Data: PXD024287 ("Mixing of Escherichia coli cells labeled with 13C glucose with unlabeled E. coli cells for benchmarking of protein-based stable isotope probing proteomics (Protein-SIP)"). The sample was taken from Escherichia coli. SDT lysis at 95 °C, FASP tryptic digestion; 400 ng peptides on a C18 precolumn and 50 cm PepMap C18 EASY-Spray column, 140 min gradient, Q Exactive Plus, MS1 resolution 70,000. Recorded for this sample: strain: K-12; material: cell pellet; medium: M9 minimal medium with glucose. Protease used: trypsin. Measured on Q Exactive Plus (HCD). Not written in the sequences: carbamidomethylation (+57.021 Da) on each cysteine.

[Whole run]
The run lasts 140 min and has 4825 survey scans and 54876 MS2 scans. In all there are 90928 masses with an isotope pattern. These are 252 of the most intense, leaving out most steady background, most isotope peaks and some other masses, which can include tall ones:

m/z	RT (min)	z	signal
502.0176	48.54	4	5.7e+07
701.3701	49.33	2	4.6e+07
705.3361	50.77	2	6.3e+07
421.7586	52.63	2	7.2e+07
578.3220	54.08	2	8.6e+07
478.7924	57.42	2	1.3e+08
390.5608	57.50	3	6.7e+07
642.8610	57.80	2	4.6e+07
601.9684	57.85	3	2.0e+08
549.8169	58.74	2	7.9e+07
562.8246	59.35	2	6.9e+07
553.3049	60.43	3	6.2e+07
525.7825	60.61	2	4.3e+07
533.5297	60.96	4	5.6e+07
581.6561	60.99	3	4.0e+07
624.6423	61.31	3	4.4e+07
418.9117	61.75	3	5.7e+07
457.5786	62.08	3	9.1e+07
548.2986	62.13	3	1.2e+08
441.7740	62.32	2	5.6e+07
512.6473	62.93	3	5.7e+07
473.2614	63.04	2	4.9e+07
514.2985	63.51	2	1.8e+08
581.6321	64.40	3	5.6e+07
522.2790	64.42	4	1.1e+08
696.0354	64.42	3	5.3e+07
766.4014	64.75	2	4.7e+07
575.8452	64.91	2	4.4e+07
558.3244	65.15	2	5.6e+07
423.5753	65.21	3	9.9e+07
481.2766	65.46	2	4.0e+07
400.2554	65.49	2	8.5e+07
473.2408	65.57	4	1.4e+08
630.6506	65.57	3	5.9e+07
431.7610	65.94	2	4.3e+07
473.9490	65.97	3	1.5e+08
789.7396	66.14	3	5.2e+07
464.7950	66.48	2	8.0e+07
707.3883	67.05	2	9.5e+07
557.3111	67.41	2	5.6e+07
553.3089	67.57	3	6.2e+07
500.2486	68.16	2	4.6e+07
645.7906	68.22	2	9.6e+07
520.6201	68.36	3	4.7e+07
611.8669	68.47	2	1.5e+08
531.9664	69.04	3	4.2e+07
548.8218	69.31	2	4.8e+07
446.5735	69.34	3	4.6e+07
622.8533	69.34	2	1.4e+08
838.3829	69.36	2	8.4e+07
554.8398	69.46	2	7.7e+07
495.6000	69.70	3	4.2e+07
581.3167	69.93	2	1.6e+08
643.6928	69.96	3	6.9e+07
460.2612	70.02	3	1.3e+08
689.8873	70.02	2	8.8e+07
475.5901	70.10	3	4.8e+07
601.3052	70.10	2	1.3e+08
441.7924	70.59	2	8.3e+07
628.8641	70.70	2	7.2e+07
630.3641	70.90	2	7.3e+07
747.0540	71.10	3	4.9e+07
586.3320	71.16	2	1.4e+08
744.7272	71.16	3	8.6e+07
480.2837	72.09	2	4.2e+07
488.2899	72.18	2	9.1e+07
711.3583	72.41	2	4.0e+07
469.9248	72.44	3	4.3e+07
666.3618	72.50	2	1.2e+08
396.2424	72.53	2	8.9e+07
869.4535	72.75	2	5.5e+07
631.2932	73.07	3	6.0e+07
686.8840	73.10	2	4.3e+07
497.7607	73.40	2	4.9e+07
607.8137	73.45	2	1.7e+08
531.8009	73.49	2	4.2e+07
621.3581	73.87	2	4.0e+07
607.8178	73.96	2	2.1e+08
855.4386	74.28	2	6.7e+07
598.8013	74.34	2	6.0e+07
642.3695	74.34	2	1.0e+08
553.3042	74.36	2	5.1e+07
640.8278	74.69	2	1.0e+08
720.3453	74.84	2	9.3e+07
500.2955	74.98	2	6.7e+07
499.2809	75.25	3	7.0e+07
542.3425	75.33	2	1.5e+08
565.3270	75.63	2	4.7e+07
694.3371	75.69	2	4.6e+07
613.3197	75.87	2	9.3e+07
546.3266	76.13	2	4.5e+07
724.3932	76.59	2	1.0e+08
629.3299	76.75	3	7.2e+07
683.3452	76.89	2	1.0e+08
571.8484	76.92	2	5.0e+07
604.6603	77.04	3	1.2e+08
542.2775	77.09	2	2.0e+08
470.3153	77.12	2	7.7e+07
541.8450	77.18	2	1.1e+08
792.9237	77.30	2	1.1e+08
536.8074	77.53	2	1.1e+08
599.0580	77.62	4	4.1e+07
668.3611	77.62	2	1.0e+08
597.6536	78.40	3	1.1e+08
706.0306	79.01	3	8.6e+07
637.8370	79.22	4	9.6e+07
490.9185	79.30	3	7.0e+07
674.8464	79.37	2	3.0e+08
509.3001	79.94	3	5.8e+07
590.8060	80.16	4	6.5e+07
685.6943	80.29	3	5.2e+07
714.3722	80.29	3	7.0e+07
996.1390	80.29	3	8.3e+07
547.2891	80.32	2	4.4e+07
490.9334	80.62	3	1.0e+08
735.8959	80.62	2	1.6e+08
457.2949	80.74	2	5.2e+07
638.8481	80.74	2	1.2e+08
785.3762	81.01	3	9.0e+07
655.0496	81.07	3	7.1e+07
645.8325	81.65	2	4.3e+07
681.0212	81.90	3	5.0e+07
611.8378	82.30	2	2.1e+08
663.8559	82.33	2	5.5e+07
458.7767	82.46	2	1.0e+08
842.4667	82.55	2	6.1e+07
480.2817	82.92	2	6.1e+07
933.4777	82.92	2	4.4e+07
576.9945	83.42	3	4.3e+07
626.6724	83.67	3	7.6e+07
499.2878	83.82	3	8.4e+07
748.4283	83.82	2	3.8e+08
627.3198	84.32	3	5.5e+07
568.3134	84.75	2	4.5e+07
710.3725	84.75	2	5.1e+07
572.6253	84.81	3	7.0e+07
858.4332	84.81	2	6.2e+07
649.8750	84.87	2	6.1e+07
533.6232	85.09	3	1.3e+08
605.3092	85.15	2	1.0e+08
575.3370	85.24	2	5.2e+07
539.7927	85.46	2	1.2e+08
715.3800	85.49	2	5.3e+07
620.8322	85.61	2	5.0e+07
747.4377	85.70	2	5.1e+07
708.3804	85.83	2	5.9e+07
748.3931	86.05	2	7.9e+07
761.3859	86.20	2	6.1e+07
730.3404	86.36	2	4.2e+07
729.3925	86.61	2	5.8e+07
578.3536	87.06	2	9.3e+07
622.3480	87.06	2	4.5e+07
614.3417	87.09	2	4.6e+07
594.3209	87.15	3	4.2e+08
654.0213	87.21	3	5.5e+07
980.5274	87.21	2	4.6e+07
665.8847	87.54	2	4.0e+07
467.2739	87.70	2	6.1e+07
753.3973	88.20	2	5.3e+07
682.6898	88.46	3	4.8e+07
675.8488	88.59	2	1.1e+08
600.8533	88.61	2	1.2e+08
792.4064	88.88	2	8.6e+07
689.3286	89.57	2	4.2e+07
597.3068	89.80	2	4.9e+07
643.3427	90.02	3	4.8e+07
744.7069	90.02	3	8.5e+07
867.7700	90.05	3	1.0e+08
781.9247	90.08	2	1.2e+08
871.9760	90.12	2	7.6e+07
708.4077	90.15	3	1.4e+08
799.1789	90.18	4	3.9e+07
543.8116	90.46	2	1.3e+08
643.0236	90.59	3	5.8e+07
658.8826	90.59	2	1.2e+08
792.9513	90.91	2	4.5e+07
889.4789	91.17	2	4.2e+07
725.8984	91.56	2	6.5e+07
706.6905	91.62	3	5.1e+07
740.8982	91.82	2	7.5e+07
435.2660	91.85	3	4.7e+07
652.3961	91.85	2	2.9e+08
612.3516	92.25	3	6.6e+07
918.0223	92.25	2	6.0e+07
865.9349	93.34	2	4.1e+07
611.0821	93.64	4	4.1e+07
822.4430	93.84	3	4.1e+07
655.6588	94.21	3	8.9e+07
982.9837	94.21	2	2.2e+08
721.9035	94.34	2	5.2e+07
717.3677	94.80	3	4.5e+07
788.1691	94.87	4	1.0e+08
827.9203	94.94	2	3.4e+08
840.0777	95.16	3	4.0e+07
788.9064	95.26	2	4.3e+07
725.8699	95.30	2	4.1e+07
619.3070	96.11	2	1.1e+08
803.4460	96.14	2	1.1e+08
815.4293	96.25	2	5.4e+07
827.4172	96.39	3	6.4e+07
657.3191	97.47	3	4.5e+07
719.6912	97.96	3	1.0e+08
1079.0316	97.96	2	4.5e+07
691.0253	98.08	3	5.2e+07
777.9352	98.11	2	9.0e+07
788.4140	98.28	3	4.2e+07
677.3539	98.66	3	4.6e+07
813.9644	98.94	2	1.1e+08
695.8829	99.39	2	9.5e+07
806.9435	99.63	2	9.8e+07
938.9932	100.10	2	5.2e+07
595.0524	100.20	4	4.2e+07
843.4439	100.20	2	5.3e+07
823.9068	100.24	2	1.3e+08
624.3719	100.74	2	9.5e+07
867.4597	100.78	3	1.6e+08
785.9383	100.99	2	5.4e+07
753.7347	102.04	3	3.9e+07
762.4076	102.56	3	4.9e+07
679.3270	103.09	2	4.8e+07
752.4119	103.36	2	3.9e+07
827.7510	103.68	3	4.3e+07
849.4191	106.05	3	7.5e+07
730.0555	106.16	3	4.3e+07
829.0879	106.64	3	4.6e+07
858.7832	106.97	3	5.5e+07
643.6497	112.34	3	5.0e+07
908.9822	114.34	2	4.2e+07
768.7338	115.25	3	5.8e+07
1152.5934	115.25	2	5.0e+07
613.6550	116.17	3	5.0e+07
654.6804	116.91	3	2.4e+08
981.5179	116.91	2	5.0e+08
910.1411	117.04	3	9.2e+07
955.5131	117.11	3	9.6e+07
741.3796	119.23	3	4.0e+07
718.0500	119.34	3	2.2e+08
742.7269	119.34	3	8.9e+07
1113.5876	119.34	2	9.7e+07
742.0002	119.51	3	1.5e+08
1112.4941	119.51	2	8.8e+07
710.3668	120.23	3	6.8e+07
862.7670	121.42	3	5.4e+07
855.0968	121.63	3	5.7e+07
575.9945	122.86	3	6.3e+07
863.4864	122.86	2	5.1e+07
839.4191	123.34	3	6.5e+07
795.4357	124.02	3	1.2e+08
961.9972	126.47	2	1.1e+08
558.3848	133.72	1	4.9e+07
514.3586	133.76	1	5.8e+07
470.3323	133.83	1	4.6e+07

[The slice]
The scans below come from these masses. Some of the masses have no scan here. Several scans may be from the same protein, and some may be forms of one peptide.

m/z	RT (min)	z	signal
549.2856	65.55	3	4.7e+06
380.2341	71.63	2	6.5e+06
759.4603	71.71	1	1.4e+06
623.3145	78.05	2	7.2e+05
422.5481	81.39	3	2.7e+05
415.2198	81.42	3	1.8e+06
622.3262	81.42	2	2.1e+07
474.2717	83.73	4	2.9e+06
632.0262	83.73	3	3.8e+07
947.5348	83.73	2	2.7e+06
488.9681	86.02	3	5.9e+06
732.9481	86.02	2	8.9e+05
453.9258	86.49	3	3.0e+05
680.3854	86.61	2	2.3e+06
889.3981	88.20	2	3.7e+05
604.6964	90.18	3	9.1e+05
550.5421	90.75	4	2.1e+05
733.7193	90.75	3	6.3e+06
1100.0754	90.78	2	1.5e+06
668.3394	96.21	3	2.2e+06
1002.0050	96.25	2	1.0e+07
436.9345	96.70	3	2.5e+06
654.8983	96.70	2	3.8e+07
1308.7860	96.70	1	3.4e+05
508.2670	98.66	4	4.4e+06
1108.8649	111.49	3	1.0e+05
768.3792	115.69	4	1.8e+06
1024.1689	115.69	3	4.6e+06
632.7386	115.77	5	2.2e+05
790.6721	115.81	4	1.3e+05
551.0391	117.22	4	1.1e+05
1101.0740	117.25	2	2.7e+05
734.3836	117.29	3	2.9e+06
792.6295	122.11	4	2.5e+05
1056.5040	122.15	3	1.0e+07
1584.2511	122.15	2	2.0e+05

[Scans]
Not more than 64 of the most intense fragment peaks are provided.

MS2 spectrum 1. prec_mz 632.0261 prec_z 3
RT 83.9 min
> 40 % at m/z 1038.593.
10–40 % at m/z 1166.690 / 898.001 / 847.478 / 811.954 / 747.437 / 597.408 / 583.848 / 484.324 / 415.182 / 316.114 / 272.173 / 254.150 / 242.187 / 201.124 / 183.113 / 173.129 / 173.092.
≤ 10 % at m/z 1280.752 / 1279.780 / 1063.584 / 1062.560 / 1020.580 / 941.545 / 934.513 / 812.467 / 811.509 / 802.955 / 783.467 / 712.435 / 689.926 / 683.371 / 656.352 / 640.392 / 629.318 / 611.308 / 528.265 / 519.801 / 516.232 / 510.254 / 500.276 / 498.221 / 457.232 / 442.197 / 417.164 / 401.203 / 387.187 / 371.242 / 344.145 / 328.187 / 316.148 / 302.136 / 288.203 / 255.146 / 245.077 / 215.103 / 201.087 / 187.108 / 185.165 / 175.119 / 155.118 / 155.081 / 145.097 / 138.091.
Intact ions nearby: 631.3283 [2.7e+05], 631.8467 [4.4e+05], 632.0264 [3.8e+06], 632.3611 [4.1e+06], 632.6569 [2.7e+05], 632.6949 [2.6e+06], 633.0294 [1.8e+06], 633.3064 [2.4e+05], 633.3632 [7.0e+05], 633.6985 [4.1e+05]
What it could be:
1) VTAEDVLKPGTADILVPR, probability 0.99
Assigned peaks:
m/z 145.097: TA-CO internal
m/z 155.081: PG internal
m/z 173.092: TA internal
m/z 173.129: a2
m/z 175.119: y1
m/z 183.113: b2-H2O
m/z 187.108: DV-CO internal
m/z 201.087: AE internal
m/z 201.124: b2
m/z 215.103: DV internal
m/z 242.187: LK internal
m/z 245.077: ED internal
m/z 254.150: b3-H2O
m/z 255.146: y2-NH3
m/z 272.173: y2
m/z 302.136: TAE internal
m/z 316.114: AED internal
m/z 328.187: DVL internal
m/z 344.145: EDV internal
m/z 371.242: y3
m/z 401.203: b4
m/z 415.182: AEDV internal
m/z 417.164: TAED internal
m/z 457.232: EDVL internal
m/z 484.324: y4
m/z 498.221: b5-H2O
m/z 516.232: b5
m/z 519.801: y10++
m/z 583.848: y11++
m/z 597.408: y5
m/z 640.392: y12++
m/z 689.926: y13++
m/z 712.435: y6
m/z 747.437: y14++
m/z 783.467: y7
m/z 802.955: b16-H2O++
m/z 811.954: b16++
m/z 847.478: y16++
m/z 898.001: y17++
m/z 941.545: y9
m/z 1020.580: y10-H2O
m/z 1038.593: y10
m/z 1166.690: y11
m/z 1279.780: y12

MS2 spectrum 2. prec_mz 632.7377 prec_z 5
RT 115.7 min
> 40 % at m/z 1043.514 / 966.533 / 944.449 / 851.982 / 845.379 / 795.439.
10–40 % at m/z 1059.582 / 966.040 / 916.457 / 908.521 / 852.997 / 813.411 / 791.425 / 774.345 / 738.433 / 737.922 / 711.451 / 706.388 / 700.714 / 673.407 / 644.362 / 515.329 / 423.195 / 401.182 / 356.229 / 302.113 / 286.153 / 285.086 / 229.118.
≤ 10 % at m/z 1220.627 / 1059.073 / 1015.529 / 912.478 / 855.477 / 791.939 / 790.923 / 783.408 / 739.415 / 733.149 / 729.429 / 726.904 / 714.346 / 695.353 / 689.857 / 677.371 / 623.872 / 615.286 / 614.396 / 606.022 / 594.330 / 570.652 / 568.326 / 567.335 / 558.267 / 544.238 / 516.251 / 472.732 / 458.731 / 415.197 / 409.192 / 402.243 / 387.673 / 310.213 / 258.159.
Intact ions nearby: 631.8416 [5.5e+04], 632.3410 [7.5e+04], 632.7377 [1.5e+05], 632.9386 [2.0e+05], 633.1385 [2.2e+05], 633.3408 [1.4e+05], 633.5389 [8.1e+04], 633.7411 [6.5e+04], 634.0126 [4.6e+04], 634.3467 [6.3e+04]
What it could be:
1) MVEREEAVVWDILDEVIREHPVLLNR, probability 0.99
Assigned peaks:
m/z 229.118: VE internal
m/z 258.159: VW-CO internal
m/z 286.153: VW internal
m/z 302.113: WD internal
m/z 310.213: PVL internal
m/z 356.229: y6++
m/z 387.673: b6++
m/z 401.182: VWD internal
m/z 402.243: y3
m/z 415.197: WDI internal
m/z 423.195: b7++
m/z 472.732: b8++
m/z 515.329: y4
m/z 516.251: b4
m/z 544.238: EREE internal
m/z 567.335: y9++
m/z 568.326: y14+++
m/z 606.022: y15+++
m/z 614.396: y5
m/z 623.872: y10++
m/z 644.362: y16+++
m/z 673.407: y11++
m/z 706.388: y17+++
m/z 711.451: y6
m/z 737.922: y12++
m/z 739.415: y18+++
m/z 774.345: b6
m/z 795.439: y13++
m/z 845.379: b7
m/z 851.982: y14++
m/z 908.521: y15++
m/z 916.457: a8
m/z 944.449: b8
m/z 966.040: y16++
m/z 966.533: y16++ isotope
m/z 1015.529: a9
m/z 1043.514: b9
m/z 1059.073: y17++
m/z 1059.582: y17++ isotope

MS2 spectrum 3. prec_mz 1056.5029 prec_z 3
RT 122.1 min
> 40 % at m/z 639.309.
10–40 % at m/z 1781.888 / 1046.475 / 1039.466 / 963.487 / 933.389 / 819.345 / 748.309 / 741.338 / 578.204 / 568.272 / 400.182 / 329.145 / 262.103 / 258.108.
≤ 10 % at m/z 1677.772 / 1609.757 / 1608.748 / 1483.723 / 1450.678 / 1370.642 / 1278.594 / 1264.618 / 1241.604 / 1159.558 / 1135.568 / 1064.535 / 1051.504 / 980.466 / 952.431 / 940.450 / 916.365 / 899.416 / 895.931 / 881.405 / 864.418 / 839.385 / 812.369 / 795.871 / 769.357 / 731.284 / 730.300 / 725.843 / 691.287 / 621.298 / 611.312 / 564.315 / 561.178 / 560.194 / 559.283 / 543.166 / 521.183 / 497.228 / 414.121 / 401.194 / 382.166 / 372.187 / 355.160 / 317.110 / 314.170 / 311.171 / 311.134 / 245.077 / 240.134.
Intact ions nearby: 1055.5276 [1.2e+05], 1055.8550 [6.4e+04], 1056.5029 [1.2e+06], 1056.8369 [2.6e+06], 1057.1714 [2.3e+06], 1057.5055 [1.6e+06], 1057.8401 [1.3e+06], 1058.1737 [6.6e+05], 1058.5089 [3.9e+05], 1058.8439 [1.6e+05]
What it could be:
1) AAGEAPAAPQVTAEDASASLAELLNAGLGGSDNE, probability 0.99
Assigned peaks:
m/z 240.134: APA internal
m/z 245.077: y2-NH3
m/z 258.108: AGE internal
m/z 262.103: y2
m/z 311.134: b4-H2O
m/z 311.171: APAA internal
m/z 314.170: LAE internal
m/z 317.110: SDN internal
m/z 329.145: b4
m/z 355.160: GEAP internal
m/z 372.187: a5
m/z 400.182: b5
m/z 521.183: y5
m/z 560.194: y6-H2O
m/z 561.178: y6-NH3
m/z 564.315: PAAPQV internal
m/z 568.272: b7
m/z 578.204: y6
m/z 611.312: a8
m/z 621.298: b8-H2O
m/z 639.309: b8
m/z 691.287: y7
m/z 730.300: y8-H2O
m/z 731.284: y8-NH3
m/z 748.309: y8
m/z 819.345: y9
m/z 864.418: b10
m/z 916.365: y10-NH3
m/z 933.389: y10
m/z 963.487: b11
m/z 1046.475: y11
m/z 1064.535: b12
m/z 1135.568: b13
m/z 1159.558: y12
m/z 1264.618: b14
m/z 1450.678: b16
m/z 1608.748: b18
m/z 1609.757: b18 isotope
m/z 1677.772: b19-H2O

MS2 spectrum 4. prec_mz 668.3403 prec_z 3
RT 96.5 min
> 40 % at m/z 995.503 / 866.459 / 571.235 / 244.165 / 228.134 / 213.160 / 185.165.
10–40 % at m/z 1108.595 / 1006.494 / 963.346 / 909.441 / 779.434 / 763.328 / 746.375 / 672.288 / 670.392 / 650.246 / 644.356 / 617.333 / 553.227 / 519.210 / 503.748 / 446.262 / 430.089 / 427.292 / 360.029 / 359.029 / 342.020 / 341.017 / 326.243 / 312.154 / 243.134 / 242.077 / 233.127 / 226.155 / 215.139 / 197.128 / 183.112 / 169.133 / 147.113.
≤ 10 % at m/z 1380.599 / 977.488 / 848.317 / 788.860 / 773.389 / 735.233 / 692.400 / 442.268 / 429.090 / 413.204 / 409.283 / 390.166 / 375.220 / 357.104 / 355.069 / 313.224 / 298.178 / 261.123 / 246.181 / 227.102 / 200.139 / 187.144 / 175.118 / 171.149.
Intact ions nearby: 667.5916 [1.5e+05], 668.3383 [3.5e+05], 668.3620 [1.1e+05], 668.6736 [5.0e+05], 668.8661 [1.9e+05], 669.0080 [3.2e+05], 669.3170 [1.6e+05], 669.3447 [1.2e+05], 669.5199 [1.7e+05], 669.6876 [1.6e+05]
What it could be:
1) LVITPVDGSDPYEEMIPK, probability 0.99
Assigned peaks:
m/z 147.113: y1
m/z 185.165: a2
m/z 213.160: b2
m/z 226.155: y2-H2O
m/z 244.165: y2
m/z 298.178: TPV internal
m/z 312.154: PVD internal
m/z 326.243: b3
m/z 390.166: PYE internal
m/z 409.283: b4-H2O
m/z 413.204: TPVD internal
m/z 427.292: b4
m/z 503.748: y8++
m/z 519.210: PYEE internal
m/z 571.235: PVDGSD internal
m/z 617.333: y5
m/z 650.246: PYEEM internal
m/z 746.375: y6
m/z 763.328: PYEEMI internal
m/z 788.860: y14++
m/z 909.441: y7
m/z 1006.494: y8
m/z 1380.599: y12

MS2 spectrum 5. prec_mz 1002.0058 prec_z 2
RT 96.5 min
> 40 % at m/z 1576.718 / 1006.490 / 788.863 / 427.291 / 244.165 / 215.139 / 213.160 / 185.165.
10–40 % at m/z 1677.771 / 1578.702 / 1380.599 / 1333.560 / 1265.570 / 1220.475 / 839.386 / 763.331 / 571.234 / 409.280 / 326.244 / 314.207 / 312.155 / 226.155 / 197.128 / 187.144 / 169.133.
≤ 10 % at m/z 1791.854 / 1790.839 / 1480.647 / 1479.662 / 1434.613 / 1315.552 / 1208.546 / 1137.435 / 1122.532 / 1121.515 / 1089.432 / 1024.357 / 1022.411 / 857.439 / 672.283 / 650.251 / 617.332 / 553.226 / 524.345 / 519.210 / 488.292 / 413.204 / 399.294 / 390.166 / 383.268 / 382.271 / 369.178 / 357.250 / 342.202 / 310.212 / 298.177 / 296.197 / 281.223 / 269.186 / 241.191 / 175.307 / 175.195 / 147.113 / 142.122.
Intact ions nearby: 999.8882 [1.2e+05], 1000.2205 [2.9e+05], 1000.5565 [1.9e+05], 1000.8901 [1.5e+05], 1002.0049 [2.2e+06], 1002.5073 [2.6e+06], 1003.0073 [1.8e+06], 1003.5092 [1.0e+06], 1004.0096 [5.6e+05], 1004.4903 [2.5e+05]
The same neutral mass as scan 4, at another charge and at about the same time. The peaks in common include scan 4's b3, b4, y1, y2, y5, y8, y12 and y14++.
What it could be:
1) LVITPVDGSDPYEEMIPK, probability 0.99
Assigned peaks:
m/z 147.113: y1
m/z 169.133: PV-CO internal
m/z 185.165: a2
m/z 187.144: IT-CO internal
m/z 197.128: PV internal
m/z 213.160: b2
m/z 215.139: IT internal
m/z 226.155: y2-H2O
m/z 244.165: y2
m/z 296.197: VIT-H2O internal
m/z 298.177: TPV internal
m/z 312.155: PVD internal
m/z 314.207: VIT internal
m/z 326.244: b3
m/z 357.250: y3
m/z 369.178: PVDG internal
m/z 390.166: PYE internal
m/z 399.294: a4
m/z 409.280: b4-H2O
m/z 413.204: TPVD internal
m/z 427.291: b4
m/z 488.292: y4
m/z 519.210: PYEE internal
m/z 524.345: b5
m/z 571.234: PVDGSD internal
m/z 617.332: y5
m/z 650.251: PYEEM internal
m/z 763.331: PYEEMI internal
m/z 788.863: y14++
m/z 839.386: y15++
m/z 1006.490: y8
m/z 1121.515: y9
m/z 1208.546: y10
m/z 1265.570: y11
m/z 1380.599: y12
m/z 1479.662: y13
m/z 1576.718: y14
m/z 1677.771: y15
m/z 1790.839: y16
m/z 1791.854: y16 isotope

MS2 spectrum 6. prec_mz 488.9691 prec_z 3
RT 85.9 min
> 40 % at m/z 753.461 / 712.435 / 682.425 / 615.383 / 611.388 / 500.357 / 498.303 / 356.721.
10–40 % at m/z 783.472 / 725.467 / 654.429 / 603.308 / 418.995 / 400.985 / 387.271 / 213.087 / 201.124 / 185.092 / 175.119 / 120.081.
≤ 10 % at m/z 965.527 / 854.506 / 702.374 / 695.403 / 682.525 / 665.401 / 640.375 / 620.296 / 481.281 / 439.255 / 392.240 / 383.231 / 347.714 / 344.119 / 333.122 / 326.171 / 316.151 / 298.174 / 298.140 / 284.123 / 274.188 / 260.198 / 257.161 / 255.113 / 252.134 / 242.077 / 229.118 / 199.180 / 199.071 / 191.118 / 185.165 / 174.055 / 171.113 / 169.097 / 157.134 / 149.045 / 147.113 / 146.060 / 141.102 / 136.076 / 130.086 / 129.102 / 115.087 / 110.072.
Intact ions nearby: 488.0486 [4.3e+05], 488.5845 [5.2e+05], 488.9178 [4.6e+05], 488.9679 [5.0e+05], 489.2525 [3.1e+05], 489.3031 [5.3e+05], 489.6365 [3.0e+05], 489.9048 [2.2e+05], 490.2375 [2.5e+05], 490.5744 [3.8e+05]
What it could be:
1) RLLDLAAPDIIVR, probability 0.99
Assigned peaks:
m/z 141.102: AP-CO internal
m/z 169.097: AP internal
m/z 175.119: y1
m/z 185.092: PD-CO internal
m/z 201.124: LD-CO internal
m/z 213.087: PD internal
m/z 229.118: LD internal
m/z 257.161: y2-NH3
m/z 274.188: y2
m/z 284.123: APD internal
m/z 326.171: PDI internal
m/z 347.714: y6-H2O++
m/z 356.721: y6++
m/z 383.231: y7-H2O++
m/z 387.271: y3
m/z 392.240: y7++
m/z 439.255: PDII internal
m/z 481.281: b4-NH3
m/z 498.303: b4
m/z 500.357: y4
m/z 611.388: b5
m/z 615.383: y5
m/z 654.429: a6
m/z 665.401: b6-NH3
m/z 682.425: b6
m/z 695.403: y6-NH3
m/z 712.435: y6
m/z 725.467: a7
m/z 753.461: b7
m/z 783.472: y7
m/z 854.506: y8

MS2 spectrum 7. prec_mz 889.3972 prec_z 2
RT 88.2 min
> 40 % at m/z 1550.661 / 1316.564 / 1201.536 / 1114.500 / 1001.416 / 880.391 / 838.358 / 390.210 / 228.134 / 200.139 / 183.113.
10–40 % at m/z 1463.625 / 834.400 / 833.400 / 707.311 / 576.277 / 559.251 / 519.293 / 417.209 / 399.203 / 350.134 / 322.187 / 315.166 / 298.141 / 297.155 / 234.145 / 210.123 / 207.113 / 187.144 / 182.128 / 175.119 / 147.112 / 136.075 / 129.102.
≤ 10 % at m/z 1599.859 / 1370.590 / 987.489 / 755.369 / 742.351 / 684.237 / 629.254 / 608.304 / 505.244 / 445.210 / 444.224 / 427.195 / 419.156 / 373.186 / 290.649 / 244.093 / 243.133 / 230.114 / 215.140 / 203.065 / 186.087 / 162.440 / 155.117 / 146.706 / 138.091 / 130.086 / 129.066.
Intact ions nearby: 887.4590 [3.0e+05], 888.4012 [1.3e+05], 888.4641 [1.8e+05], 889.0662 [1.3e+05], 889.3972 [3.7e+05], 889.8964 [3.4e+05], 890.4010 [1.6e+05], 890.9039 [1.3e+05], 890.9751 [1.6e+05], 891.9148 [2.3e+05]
What it could be:
1) QVSFN[Deamidated]SIYMMADSGAR, probability 0.99
Assigned peaks:
m/z 129.066: GA internal
m/z 136.075: Imm-Y
m/z 175.119: y1
m/z 200.139: a2
m/z 203.065: N[Deamidated]S internal
m/z 210.123: b2-H2O
m/z 228.134: b2
m/z 297.155: b3-H2O
m/z 298.141: b3-NH3
m/z 315.166: b3
m/z 350.134: SFN[Deamidated] internal
m/z 373.186: y4-NH3
m/z 390.210: y4
m/z 444.224: b4-H2O
m/z 445.210: b4-NH3
m/z 505.244: y5
m/z 559.251: b5-H2O
m/z 576.277: y6
m/z 707.311: y7
m/z 838.358: y8
m/z 880.391: precursor-H2O++
m/z 1001.416: y9
m/z 1114.500: y10
m/z 1201.536: y11
m/z 1316.564: y12
m/z 1370.590: b12-H2O
m/z 1463.625: y13
m/z 1550.661: y14

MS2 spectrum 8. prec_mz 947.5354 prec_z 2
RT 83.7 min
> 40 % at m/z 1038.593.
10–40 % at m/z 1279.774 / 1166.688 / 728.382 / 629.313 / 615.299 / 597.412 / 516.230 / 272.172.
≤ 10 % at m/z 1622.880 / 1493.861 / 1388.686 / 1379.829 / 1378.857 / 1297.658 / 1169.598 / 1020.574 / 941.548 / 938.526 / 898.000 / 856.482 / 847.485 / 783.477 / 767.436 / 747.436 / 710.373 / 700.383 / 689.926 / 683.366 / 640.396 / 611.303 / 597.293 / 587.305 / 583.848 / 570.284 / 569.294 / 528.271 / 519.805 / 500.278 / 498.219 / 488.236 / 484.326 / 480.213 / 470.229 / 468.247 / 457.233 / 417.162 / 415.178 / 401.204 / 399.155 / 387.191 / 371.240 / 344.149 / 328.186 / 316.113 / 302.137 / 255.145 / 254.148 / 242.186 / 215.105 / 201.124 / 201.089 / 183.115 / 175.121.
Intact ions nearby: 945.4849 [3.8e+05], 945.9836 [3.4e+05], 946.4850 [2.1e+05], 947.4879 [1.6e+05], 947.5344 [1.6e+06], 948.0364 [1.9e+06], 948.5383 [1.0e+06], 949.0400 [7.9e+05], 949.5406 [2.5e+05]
Same neutral mass as scan 1, in a different charge state and at about the same time. The peaks in common include scan 1's y11, y11++, y12, y12++, y13++, y14++, y16++ and y17++.
What it could be:
1) VTAEDVLKPGTADILVPR, probability 0.99
Assigned peaks:
m/z 175.121: y1
m/z 183.115: b2-H2O
m/z 201.089: AE internal
m/z 201.124: b2
m/z 215.105: DV internal
m/z 242.186: LK internal
m/z 254.148: b3-H2O
m/z 255.145: y2-NH3
m/z 272.172: y2
m/z 302.137: TAE internal
m/z 316.113: AED internal
m/z 328.186: DVL internal
m/z 371.240: y3
m/z 401.204: b4
m/z 417.162: TAED internal
m/z 457.233: EDVL internal
m/z 484.326: y4
m/z 488.236: a5
m/z 498.219: b5-H2O
m/z 516.230: b5
m/z 519.805: y10++
m/z 583.848: y11++
m/z 587.305: a6
m/z 597.293: b6-H2O
m/z 597.412: y5
m/z 615.299: b6
m/z 640.396: y12++
m/z 689.926: y13++
m/z 700.383: a7
m/z 710.373: b7-H2O
m/z 728.382: b7
m/z 747.436: y14++
m/z 783.477: y7
m/z 847.485: y16++
m/z 856.482: b8
m/z 898.000: y17++
m/z 938.526: precursor-H2O++
m/z 941.548: y9
m/z 1020.574: y10-H2O
m/z 1038.593: y10
m/z 1166.688: y11
m/z 1279.774: y12
m/z 1297.658: b13
m/z 1378.857: y13
m/z 1493.861: y14
m/z 1622.880: b16

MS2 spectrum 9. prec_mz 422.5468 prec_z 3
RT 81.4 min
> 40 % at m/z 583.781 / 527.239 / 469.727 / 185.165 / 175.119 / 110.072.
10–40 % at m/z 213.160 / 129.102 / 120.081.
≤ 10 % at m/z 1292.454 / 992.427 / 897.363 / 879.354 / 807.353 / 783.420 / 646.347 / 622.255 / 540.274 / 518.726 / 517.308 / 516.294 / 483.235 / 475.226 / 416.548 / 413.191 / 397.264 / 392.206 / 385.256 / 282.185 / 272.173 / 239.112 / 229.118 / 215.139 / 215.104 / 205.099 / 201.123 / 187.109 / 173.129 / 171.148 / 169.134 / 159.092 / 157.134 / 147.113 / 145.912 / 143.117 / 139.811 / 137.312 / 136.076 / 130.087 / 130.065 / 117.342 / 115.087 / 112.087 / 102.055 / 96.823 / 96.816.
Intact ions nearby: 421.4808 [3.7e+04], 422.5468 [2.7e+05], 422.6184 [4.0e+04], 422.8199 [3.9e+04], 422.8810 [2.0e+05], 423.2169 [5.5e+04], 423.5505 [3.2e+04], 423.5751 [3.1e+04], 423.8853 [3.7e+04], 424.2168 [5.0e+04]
What it could be:
1) VIDIWAAANDR with a sodium ion in place of a proton (+21.982 Da) (unlocalised), probability 0.35
Assigned peaks:
m/z 112.087: Imm-R-NH3
m/z 159.092: Imm-W
m/z 175.119: y1
m/z 185.165: a2
m/z 201.123: ID-CO internal
m/z 213.160: b2
m/z 229.118: ID internal
m/z 469.727: y8++
m/z 518.726: y9-NH3++
m/z 527.239: y9++
m/z 583.781: y10++
m/z 622.255: y6-NH3
m/z 807.353: y7-H2O

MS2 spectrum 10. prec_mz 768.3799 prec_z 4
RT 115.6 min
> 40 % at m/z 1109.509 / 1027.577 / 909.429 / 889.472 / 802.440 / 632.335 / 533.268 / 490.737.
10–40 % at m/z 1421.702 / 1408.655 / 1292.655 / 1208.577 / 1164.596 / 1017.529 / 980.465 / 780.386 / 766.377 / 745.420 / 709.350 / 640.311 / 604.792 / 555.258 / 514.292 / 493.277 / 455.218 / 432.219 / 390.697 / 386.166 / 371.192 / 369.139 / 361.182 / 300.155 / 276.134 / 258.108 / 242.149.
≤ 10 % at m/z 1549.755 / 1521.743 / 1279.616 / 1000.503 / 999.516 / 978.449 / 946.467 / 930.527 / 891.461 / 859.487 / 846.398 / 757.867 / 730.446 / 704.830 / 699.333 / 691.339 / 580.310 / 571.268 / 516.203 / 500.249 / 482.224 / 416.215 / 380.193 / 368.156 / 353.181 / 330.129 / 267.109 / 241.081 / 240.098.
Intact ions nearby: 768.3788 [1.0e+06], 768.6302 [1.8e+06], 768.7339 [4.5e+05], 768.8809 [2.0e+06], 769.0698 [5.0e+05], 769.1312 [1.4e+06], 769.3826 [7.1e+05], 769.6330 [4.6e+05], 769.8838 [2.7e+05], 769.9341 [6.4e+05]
What it could be:
1) HEIISEAEAEVAEIQEQFQSGLVTAGER, probability 0.99
Assigned peaks:
m/z 240.098: QE-H2O internal
m/z 242.149: IQ internal
m/z 258.108: QE internal
m/z 267.109: b2
m/z 276.134: QF internal
m/z 300.155: AEV internal
m/z 330.129: EAE internal
m/z 353.181: EIQ-H2O internal
m/z 361.182: y3
m/z 368.156: QEQ-H2O internal
m/z 371.192: EIQ internal
m/z 380.193: b3
m/z 386.166: QEQ internal
m/z 390.697: b7++
m/z 432.219: y4
m/z 455.218: b8++
m/z 490.737: b9++
m/z 493.277: b4
m/z 533.268: y5
m/z 555.258: b10++
m/z 580.310: b5
m/z 604.792: b11++
m/z 632.335: y6
m/z 640.311: b12++
m/z 691.339: b6-H2O
m/z 704.830: b13++
m/z 709.350: b6
m/z 745.420: y7
m/z 766.377: y14-H2O++
m/z 780.386: b7
m/z 802.440: y8
m/z 889.472: y9
m/z 909.429: b8
m/z 980.465: b9
m/z 999.516: y10-H2O
m/z 1000.503: y10-NH3
m/z 1017.529: y10
m/z 1109.509: b10
m/z 1164.596: y11
m/z 1208.577: b11
m/z 1279.616: b12
m/z 1292.655: y12
m/z 1408.655: b13
m/z 1421.702: y13
m/z 1521.743: b14
m/z 1549.755: y14

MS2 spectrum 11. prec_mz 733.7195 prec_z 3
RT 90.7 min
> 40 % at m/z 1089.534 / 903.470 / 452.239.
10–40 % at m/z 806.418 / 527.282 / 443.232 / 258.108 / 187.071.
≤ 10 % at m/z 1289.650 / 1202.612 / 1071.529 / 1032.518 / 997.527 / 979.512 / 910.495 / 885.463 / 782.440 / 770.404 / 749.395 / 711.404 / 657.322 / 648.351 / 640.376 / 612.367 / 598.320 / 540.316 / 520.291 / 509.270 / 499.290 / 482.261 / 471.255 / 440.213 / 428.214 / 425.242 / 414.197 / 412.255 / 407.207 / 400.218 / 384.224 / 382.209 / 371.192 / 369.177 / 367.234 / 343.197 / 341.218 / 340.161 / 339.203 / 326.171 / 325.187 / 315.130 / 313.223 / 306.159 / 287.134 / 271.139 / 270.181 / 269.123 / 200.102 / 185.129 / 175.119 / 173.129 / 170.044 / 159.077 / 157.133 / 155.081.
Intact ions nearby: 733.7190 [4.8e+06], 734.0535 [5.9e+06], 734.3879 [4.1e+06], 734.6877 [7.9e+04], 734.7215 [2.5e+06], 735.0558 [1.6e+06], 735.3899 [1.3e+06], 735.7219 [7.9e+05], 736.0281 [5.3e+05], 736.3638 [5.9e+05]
What it could be:
1) GEAIGVIAAQSIGEPGTQLTMR, probability 0.99
Assigned peaks:
m/z 155.081: PG internal
m/z 157.133: AI-CO internal
m/z 159.077: a2
m/z 175.119: y1
m/z 185.129: AI internal
m/z 187.071: b2
m/z 200.102: AQ internal
m/z 258.108: b3
m/z 269.123: AQS-H2O internal
m/z 270.181: IGV internal
m/z 271.139: AAQ internal
m/z 287.134: AQS internal
m/z 306.159: y2
m/z 341.218: AIGV internal
m/z 343.197: a4
m/z 371.192: b4
m/z 384.224: IAAQ internal
m/z 400.218: a5
m/z 407.207: y3
m/z 428.214: b5
m/z 443.232: y8-H2O++
m/z 452.239: y8++
m/z 499.290: a6
m/z 509.270: b6-H2O
m/z 520.291: y4
m/z 527.282: b6
m/z 598.320: PGTQLT internal
m/z 648.351: y5
m/z 711.404: b8
m/z 749.395: y6
m/z 782.440: b9
m/z 806.418: y7
m/z 885.463: y8-H2O
m/z 903.470: y8
m/z 910.495: b10
m/z 979.512: b11-H2O
m/z 997.527: b11
m/z 1032.518: y9
m/z 1071.529: y10-H2O
m/z 1089.534: y10
m/z 1202.612: y11
m/z 1289.650: y12

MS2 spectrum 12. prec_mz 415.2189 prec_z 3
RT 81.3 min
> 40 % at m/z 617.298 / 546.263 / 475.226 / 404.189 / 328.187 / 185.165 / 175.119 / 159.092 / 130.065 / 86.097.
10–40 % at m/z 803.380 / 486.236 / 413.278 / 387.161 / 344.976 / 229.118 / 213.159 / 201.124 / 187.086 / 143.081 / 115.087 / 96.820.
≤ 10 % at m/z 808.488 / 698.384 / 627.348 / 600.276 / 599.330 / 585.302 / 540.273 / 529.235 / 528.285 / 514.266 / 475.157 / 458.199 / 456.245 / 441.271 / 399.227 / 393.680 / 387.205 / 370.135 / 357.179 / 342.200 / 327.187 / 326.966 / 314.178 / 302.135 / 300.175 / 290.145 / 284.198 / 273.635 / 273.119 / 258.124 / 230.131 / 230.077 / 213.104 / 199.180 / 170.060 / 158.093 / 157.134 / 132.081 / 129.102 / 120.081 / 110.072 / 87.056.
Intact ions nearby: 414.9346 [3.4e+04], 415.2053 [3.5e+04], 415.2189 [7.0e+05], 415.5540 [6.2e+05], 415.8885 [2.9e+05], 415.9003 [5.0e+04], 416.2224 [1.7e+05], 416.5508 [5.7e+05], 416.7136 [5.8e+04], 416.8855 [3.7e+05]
What it could be:
1) VIDIWAAANDR, probability 0.99
Assigned peaks:
m/z 86.097: Imm-L/I
m/z 87.056: Imm-N
m/z 115.087: AA-CO internal
m/z 143.081: AA internal
m/z 158.093: y1-NH3
m/z 159.092: Imm-W
m/z 175.119: y1
m/z 185.165: a2
m/z 201.124: ID-CO internal
m/z 213.159: b2
m/z 229.118: ID internal
m/z 230.077: ND internal
m/z 230.131: WA-CO internal
m/z 258.124: WA internal
m/z 273.119: y2-NH3
m/z 273.635: y5++
m/z 290.145: y2
m/z 328.187: b3
m/z 342.200: IDI internal
m/z 387.161: y3-NH3
m/z 393.680: y7-NH3++
m/z 404.189: y3
m/z 413.278: a4
m/z 441.271: b4
m/z 458.199: y4-NH3
m/z 475.226: y4
m/z 486.236: DIWA internal
m/z 528.285: IDIW internal
m/z 529.235: y5-NH3
m/z 546.263: y5
m/z 600.276: y6-NH3
m/z 617.298: y6
m/z 627.348: b5
m/z 698.384: b6
m/z 803.380: y7

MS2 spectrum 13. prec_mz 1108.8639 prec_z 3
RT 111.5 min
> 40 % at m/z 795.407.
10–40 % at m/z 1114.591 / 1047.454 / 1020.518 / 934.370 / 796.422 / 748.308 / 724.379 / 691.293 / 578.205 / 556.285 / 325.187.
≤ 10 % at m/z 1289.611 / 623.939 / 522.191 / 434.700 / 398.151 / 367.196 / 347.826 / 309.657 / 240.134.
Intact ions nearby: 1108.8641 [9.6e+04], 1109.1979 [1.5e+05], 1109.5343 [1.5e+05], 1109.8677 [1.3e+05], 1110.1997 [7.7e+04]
Compared with scan 3, the neutral mass is about 157.08 Da heavier. Shared peaks include that scan's y6, y7 and y8.
What it could be:
1) RAAGEAPAAPQVTAEDASASLAELLN[Deamidated]AGLGGSDNE, probability 0.80
Assigned peaks:
m/z 240.134: APA internal
m/z 325.187: PQV internal
m/z 556.285: b6
m/z 578.205: y6
m/z 691.293: y7
m/z 724.379: b8
m/z 748.308: y8
m/z 795.407: b9
m/z 934.370: y10
m/z 1020.518: b11
m/z 1047.454: y11

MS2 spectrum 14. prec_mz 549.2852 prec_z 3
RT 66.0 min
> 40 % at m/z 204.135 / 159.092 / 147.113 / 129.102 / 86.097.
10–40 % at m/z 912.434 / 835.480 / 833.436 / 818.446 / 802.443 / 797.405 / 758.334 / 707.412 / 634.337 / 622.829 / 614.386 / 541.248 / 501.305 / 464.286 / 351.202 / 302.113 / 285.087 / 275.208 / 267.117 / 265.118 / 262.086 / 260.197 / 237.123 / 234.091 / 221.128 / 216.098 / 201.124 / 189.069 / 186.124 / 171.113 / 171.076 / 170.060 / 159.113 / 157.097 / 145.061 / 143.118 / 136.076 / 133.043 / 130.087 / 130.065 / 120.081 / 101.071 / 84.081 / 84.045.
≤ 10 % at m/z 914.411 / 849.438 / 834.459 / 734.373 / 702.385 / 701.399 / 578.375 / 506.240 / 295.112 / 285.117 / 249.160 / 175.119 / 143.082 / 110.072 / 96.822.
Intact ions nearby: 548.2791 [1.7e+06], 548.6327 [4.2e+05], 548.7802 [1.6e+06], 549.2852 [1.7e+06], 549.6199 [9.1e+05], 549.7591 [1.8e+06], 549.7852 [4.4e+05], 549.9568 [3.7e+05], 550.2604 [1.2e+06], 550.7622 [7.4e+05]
What it could be:
1) SGASVGIDDMVIPEKK, probability 0.85
Assigned peaks:
m/z 84.045: Imm-E-H2O
m/z 84.081: Imm-K-NH3
m/z 86.097: Imm-L/I
m/z 129.102: y1-H2O
m/z 130.087: y1-NH3
m/z 145.061: b2
m/z 147.113: y1
m/z 216.098: b3
m/z 275.208: y2
m/z 285.117: b4-H2O
m/z 501.305: y4
m/z 614.386: y5
m/z 622.829: y11++

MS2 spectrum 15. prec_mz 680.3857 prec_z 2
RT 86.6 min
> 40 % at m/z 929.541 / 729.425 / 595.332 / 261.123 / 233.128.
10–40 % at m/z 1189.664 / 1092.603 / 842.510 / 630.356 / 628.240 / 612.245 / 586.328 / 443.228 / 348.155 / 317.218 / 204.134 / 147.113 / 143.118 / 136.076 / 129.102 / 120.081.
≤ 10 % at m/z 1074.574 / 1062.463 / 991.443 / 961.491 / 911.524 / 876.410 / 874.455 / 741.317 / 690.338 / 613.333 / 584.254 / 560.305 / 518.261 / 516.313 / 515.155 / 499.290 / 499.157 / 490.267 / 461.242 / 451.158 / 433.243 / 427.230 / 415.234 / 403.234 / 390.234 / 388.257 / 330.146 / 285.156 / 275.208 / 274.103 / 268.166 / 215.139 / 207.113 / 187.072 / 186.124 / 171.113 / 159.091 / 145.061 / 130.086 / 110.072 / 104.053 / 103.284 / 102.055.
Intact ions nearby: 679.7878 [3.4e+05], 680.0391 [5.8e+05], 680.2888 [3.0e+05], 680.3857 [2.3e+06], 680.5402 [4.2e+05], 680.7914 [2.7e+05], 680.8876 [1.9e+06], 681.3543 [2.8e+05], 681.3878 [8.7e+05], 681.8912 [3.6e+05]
What it could be:
1) GLPYSIVNQALGK, probability 0.99
Assigned peaks:
m/z 129.102: y1-H2O
m/z 130.086: y1-NH3
m/z 136.076: Imm-Y
m/z 143.118: a2
m/z 147.113: y1
m/z 171.113: b2
m/z 186.124: y2-H2O
m/z 204.134: y2
m/z 233.128: PY-CO internal
m/z 261.123: PY internal
m/z 268.166: b3
m/z 317.218: y3
m/z 330.146: PYS-H2O internal
m/z 348.155: PYS internal
m/z 388.257: y4
m/z 427.230: NQAL internal
m/z 461.242: LPYS internal
m/z 490.267: a5
m/z 499.290: y5-NH3
m/z 516.313: y5
m/z 518.261: b5
m/z 560.305: PYSIV internal
m/z 586.328: y11-H2O++
m/z 595.332: y11++
m/z 613.333: b6-H2O
m/z 630.356: y6
m/z 729.425: y7
m/z 842.510: y8
m/z 911.524: y9-H2O
m/z 929.541: y9
m/z 1092.603: y10
m/z 1189.664: y11

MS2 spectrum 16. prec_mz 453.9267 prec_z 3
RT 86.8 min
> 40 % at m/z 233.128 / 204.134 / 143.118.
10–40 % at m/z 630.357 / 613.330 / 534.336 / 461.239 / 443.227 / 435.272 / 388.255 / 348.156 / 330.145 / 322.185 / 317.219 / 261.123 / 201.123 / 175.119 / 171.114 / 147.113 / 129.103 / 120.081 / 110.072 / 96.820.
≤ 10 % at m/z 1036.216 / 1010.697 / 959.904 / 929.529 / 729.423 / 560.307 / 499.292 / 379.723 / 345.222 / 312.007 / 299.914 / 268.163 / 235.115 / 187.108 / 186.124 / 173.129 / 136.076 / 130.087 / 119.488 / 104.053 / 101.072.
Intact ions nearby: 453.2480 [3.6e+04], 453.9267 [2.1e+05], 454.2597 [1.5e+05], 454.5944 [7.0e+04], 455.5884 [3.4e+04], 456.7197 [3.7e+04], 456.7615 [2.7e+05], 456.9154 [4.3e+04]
The same neutral mass as scan 15, in a different charge state and at about the same time. Recurring here: scan 15's b3, y1, y2, y3, y4, y6, y7 and y9.
What it could be:
1) GLPYSIVNQALGK, probability 0.99
Assigned peaks:
m/z 101.072: Imm-Q
m/z 129.103: y1-H2O
m/z 130.087: y1-NH3
m/z 136.076: Imm-Y
m/z 143.118: a2
m/z 147.113: y1
m/z 171.114: b2
m/z 173.129: SI-CO internal
m/z 186.124: y2-H2O
m/z 187.108: y2-NH3
m/z 201.123: SI internal
m/z 204.134: y2
m/z 233.128: PY-CO internal
m/z 261.123: PY internal
m/z 268.163: b3
m/z 317.219: y3
m/z 330.145: PYS-H2O internal
m/z 348.156: PYS internal
m/z 388.255: y4
m/z 461.239: LPYS internal
m/z 499.292: y5-NH3
m/z 560.307: PYSIV internal
m/z 613.330: b6-H2O
m/z 630.357: y6
m/z 729.423: y7
m/z 929.529: y9

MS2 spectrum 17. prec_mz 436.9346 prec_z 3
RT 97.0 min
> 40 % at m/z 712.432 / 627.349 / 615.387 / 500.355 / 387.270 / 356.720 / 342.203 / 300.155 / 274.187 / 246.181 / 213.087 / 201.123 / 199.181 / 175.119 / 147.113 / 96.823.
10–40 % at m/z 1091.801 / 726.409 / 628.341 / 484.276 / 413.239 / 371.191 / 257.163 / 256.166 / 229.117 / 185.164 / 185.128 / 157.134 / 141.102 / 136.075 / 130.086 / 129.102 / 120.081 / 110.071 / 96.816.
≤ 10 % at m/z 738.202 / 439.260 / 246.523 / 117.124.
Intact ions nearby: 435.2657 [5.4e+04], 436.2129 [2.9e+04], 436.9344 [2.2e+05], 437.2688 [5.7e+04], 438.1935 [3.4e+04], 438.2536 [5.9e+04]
Against scan 6, this peptide measures about 156.10 Da lighter. Recurring here: scan 6's y1, y2, y3, y4, y5, y6 and y6++. Moved by the same mass: that scan's b4 to 342.203 (b3 here).
What it could be:
1) LLDLAAPDIIVR, probability 0.98
Assigned peaks:
m/z 157.134: LA-CO internal
m/z 175.119: y1
m/z 185.128: LA internal
m/z 199.181: a2
m/z 201.123: LD-CO internal
m/z 213.087: PD internal
m/z 229.117: LD internal
m/z 256.166: LAA internal
m/z 257.163: y2-NH3
m/z 274.187: y2
m/z 300.155: DLA internal
m/z 342.203: b3
m/z 356.720: y6++
m/z 371.191: DLAA internal
m/z 387.270: y3
m/z 413.239: LDLA internal
m/z 500.355: y4
m/z 615.387: y5
m/z 712.432: y6

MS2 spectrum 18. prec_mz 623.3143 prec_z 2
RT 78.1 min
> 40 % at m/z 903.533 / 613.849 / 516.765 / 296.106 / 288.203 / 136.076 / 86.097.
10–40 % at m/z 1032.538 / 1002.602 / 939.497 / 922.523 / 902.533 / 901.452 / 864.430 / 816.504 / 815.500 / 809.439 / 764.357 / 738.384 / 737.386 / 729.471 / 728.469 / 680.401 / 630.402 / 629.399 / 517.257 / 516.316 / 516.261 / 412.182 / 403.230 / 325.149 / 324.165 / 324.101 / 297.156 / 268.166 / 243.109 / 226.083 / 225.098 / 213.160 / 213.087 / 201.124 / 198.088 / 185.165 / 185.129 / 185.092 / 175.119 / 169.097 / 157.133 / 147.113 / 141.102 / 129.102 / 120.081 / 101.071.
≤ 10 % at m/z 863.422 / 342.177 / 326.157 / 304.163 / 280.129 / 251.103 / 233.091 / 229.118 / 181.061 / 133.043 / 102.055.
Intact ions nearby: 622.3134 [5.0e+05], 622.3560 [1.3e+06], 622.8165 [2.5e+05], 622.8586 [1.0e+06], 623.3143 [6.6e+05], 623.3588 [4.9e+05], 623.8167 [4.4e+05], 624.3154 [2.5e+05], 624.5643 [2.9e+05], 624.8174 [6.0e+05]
What it could be:
1) CYLETTAFLK, probability 0.90
Assigned peaks:
m/z 86.097: Imm-L/I
m/z 102.055: Imm-E
m/z 120.081: Imm-F
m/z 129.102: y1-H2O
m/z 133.043: a1
m/z 136.076: Imm-Y
m/z 147.113: y1
m/z 296.106: a2
m/z 324.101: b2
m/z 680.401: y6
m/z 809.439: y7
m/z 922.523: y8

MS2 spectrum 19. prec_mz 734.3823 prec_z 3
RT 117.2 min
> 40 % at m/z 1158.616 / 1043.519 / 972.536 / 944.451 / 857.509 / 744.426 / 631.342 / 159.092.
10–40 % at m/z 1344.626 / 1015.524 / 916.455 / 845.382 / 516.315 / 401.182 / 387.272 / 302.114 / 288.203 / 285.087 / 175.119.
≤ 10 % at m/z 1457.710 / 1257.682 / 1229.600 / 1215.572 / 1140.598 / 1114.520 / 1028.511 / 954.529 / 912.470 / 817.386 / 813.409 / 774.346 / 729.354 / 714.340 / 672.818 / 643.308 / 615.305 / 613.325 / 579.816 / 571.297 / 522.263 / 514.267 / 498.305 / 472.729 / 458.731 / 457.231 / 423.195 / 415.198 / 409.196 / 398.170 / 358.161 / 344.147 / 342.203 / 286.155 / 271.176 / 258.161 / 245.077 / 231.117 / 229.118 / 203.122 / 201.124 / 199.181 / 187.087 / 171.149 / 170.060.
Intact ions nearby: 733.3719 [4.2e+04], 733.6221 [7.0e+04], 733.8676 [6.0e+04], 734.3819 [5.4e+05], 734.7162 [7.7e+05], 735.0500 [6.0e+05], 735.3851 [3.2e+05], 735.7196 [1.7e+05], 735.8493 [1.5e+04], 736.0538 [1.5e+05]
Against scan 2, the neutral mass is about 958.53 Da lighter. The peaks in common include that scan's b6, b7, b7++, b8, b8++ and b9. Moved by the same mass, divided by the ion's charge: that scan's y17++ to 579.816 (y9++ here).
What it could be:
1) MVEREEAVVWDILDEVIR, probability 0.99
Assigned peaks:
m/z 159.092: Imm-W
m/z 175.119: y1
m/z 201.124: VE-CO internal
m/z 203.122: a2
m/z 229.118: VE internal
m/z 231.117: b2
m/z 245.077: DE internal
m/z 258.161: VW-CO internal
m/z 271.176: y2-NH3
m/z 286.155: VW internal
m/z 288.203: y2
m/z 302.114: WD internal
m/z 342.203: DIL internal
m/z 344.147: DEV internal
m/z 358.161: LDE internal
m/z 387.272: y3
m/z 401.182: VWD internal
m/z 415.198: WDI internal
m/z 423.195: b7++
m/z 457.231: DILD internal
m/z 472.729: b8++
m/z 498.305: y4-H2O
m/z 514.267: VWDI internal
m/z 516.315: y4
m/z 522.263: b9++
m/z 571.297: y9-NH3++
m/z 579.816: y9++
m/z 613.325: y5-H2O
m/z 615.305: b10++
m/z 631.342: y5
m/z 672.818: b11++
m/z 729.354: b12++
m/z 744.426: y6
m/z 774.346: b6
m/z 817.386: a7
m/z 845.382: b7
m/z 857.509: y7
m/z 916.455: a8
m/z 944.451: b8
m/z 954.529: y8-H2O
m/z 972.536: y8
m/z 1015.524: a9
m/z 1043.519: b9
m/z 1140.598: y9-H2O
m/z 1158.616: y9
m/z 1229.600: b10
m/z 1257.682: y10
m/z 1344.626: b11
m/z 1457.710: b12

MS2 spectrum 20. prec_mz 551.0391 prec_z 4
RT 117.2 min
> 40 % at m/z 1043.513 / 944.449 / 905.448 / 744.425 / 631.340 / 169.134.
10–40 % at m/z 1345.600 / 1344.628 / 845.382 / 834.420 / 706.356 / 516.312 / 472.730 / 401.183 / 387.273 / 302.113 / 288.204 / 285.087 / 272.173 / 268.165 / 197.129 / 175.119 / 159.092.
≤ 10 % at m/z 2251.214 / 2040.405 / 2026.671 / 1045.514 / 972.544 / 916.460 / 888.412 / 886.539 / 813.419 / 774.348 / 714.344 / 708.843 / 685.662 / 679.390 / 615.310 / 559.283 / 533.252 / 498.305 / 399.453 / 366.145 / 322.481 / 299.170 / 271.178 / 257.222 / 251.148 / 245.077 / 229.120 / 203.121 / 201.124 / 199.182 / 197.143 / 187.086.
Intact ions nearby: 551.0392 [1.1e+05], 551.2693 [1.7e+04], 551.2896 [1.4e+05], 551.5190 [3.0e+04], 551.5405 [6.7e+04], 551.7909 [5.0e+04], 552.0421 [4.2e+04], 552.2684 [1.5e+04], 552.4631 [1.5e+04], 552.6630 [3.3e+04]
The same neutral mass as scan 19, in a different charge state and at about the same time. Shared peaks include that scan's b11, y1, y2, y3, y4, y5, y6 and y8.
What it could be:
1) MVEREEAVVWDILDEVIR, probability 0.99
Assigned peaks:
m/z 159.092: Imm-W
m/z 175.119: y1
m/z 201.124: VE-CO internal
m/z 203.121: a2
m/z 229.120: VE internal
m/z 245.077: DE internal
m/z 271.178: y2-NH3
m/z 288.204: y2
m/z 302.113: WD internal
m/z 387.273: y3
m/z 401.183: VWD internal
m/z 472.730: b8++
m/z 498.305: y4-H2O
m/z 516.312: y4
m/z 615.310: b10++
m/z 631.340: y5
m/z 744.425: y6
m/z 774.348: b6
m/z 834.420: b14-H2O++
m/z 845.382: b7
m/z 916.460: a8
m/z 944.449: b8
m/z 972.544: y8
m/z 1043.513: b9
m/z 1344.628: b11

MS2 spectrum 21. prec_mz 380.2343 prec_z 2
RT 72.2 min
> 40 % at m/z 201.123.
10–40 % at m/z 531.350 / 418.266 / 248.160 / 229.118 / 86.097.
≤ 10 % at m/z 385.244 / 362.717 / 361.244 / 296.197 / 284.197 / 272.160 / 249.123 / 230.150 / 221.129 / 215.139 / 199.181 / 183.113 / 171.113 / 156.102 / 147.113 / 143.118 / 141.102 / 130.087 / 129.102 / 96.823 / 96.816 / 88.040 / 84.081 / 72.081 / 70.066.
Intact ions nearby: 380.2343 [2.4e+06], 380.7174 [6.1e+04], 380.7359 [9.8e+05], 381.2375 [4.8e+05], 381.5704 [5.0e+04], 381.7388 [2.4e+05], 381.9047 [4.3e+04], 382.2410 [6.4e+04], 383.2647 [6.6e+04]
What it could be:
1) DLLGITK, probability 0.98
Assigned peaks:
m/z 84.081: Imm-K-NH3
m/z 86.097: Imm-L/I
m/z 88.040: a1
m/z 129.102: y1-H2O
m/z 130.087: y1-NH3
m/z 143.118: LG-CO internal
m/z 147.113: y1
m/z 171.113: LG internal
m/z 201.123: a2
m/z 215.139: IT internal
m/z 229.118: b2
m/z 230.150: y2-H2O
m/z 248.160: y2
m/z 272.160: GIT internal
m/z 284.197: LLG internal
m/z 361.244: y3
m/z 385.244: LGIT internal
m/z 418.266: y4
m/z 531.350: y5

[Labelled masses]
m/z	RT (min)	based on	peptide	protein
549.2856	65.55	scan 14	SGASVGIDDMVIPEKK	rpoC
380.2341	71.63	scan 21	DLLGITK	rpoC
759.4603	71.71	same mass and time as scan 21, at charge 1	DLLGITK	rpoC
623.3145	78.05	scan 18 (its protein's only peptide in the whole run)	CYLETTAFLK	yjgM (rests on one peptide)
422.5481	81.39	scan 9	VIDIWAAANDR, carrying a sodium ion in place of a proton (+21.982 Da) at an undetermined site (only a guess)	rpoC, if the peptide is right
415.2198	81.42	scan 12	VIDIWAAANDR	rpoC
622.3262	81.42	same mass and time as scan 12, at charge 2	VIDIWAAANDR	rpoC
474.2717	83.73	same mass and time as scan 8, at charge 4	VTAEDVLKPGTADILVPR	rpoC
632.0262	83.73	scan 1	VTAEDVLKPGTADILVPR	rpoC
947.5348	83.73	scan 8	VTAEDVLKPGTADILVPR	rpoC
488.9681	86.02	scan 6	RLLDLAAPDIIVR	rpoC
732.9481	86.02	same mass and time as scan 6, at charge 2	RLLDLAAPDIIVR	rpoC
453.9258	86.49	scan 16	GLPYSIVNQALGK	rpoC
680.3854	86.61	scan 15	GLPYSIVNQALGK	rpoC
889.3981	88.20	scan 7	QVSFN[Deamidated]SIYMMADSGAR	rpoC
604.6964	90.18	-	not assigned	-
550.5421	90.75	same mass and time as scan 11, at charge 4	GEAIGVIAAQSIGEPGTQLTMR	rpoC
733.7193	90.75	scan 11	GEAIGVIAAQSIGEPGTQLTMR	rpoC
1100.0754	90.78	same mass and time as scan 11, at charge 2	GEAIGVIAAQSIGEPGTQLTMR	rpoC
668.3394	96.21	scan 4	LVITPVDGSDPYEEMIPK	rpoC
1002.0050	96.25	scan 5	LVITPVDGSDPYEEMIPK	rpoC
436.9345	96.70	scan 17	LLDLAAPDIIVR	rpoC
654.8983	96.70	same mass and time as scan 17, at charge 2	LLDLAAPDIIVR	rpoC
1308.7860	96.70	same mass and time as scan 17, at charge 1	LLDLAAPDIIVR	rpoC
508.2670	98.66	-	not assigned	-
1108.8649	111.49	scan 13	RAAGEAPAAPQVTAEDASASLAELLN[Deamidated]AGLGGSDNE (uncertain)	rpoC, if the peptide is right
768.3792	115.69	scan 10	HEIISEAEAEVAEIQEQFQSGLVTAGER	rpoC
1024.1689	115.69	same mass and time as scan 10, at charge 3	HEIISEAEAEVAEIQEQFQSGLVTAGER	rpoC
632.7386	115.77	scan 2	MVEREEAVVWDILDEVIREHPVLLNR	rpoC
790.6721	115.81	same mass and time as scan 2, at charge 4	MVEREEAVVWDILDEVIREHPVLLNR	rpoC
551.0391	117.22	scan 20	MVEREEAVVWDILDEVIR	rpoC
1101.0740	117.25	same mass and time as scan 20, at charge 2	MVEREEAVVWDILDEVIR	rpoC
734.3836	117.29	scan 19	MVEREEAVVWDILDEVIR	rpoC
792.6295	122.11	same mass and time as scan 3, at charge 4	AAGEAPAAPQVTAEDASASLAELLNAGLGGSDNE	rpoC
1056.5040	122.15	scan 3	AAGEAPAAPQVTAEDASASLAELLNAGLGGSDNE	rpoC
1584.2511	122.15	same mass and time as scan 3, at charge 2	AAGEAPAAPQVTAEDASASLAELLNAGLGGSDNE	rpoC

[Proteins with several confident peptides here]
- Scans 1, 2, 3, 4, 5, 6, 7, 8, 10, 11, 12, 14, 15, 16, 17, 19, 20 and 21: 14 peptides of DNA-directed RNA polymerase subunit beta' (rpoC, P0A8T8). These scans cover residues 281-293, 400-425, 586-598, 635-678, 682-692, 716-731, 843-860, 912-933, 1175-1192, 1305-1311 and 1374-1407 of its 1407 residues. Scans 9 and 13 may belong here too.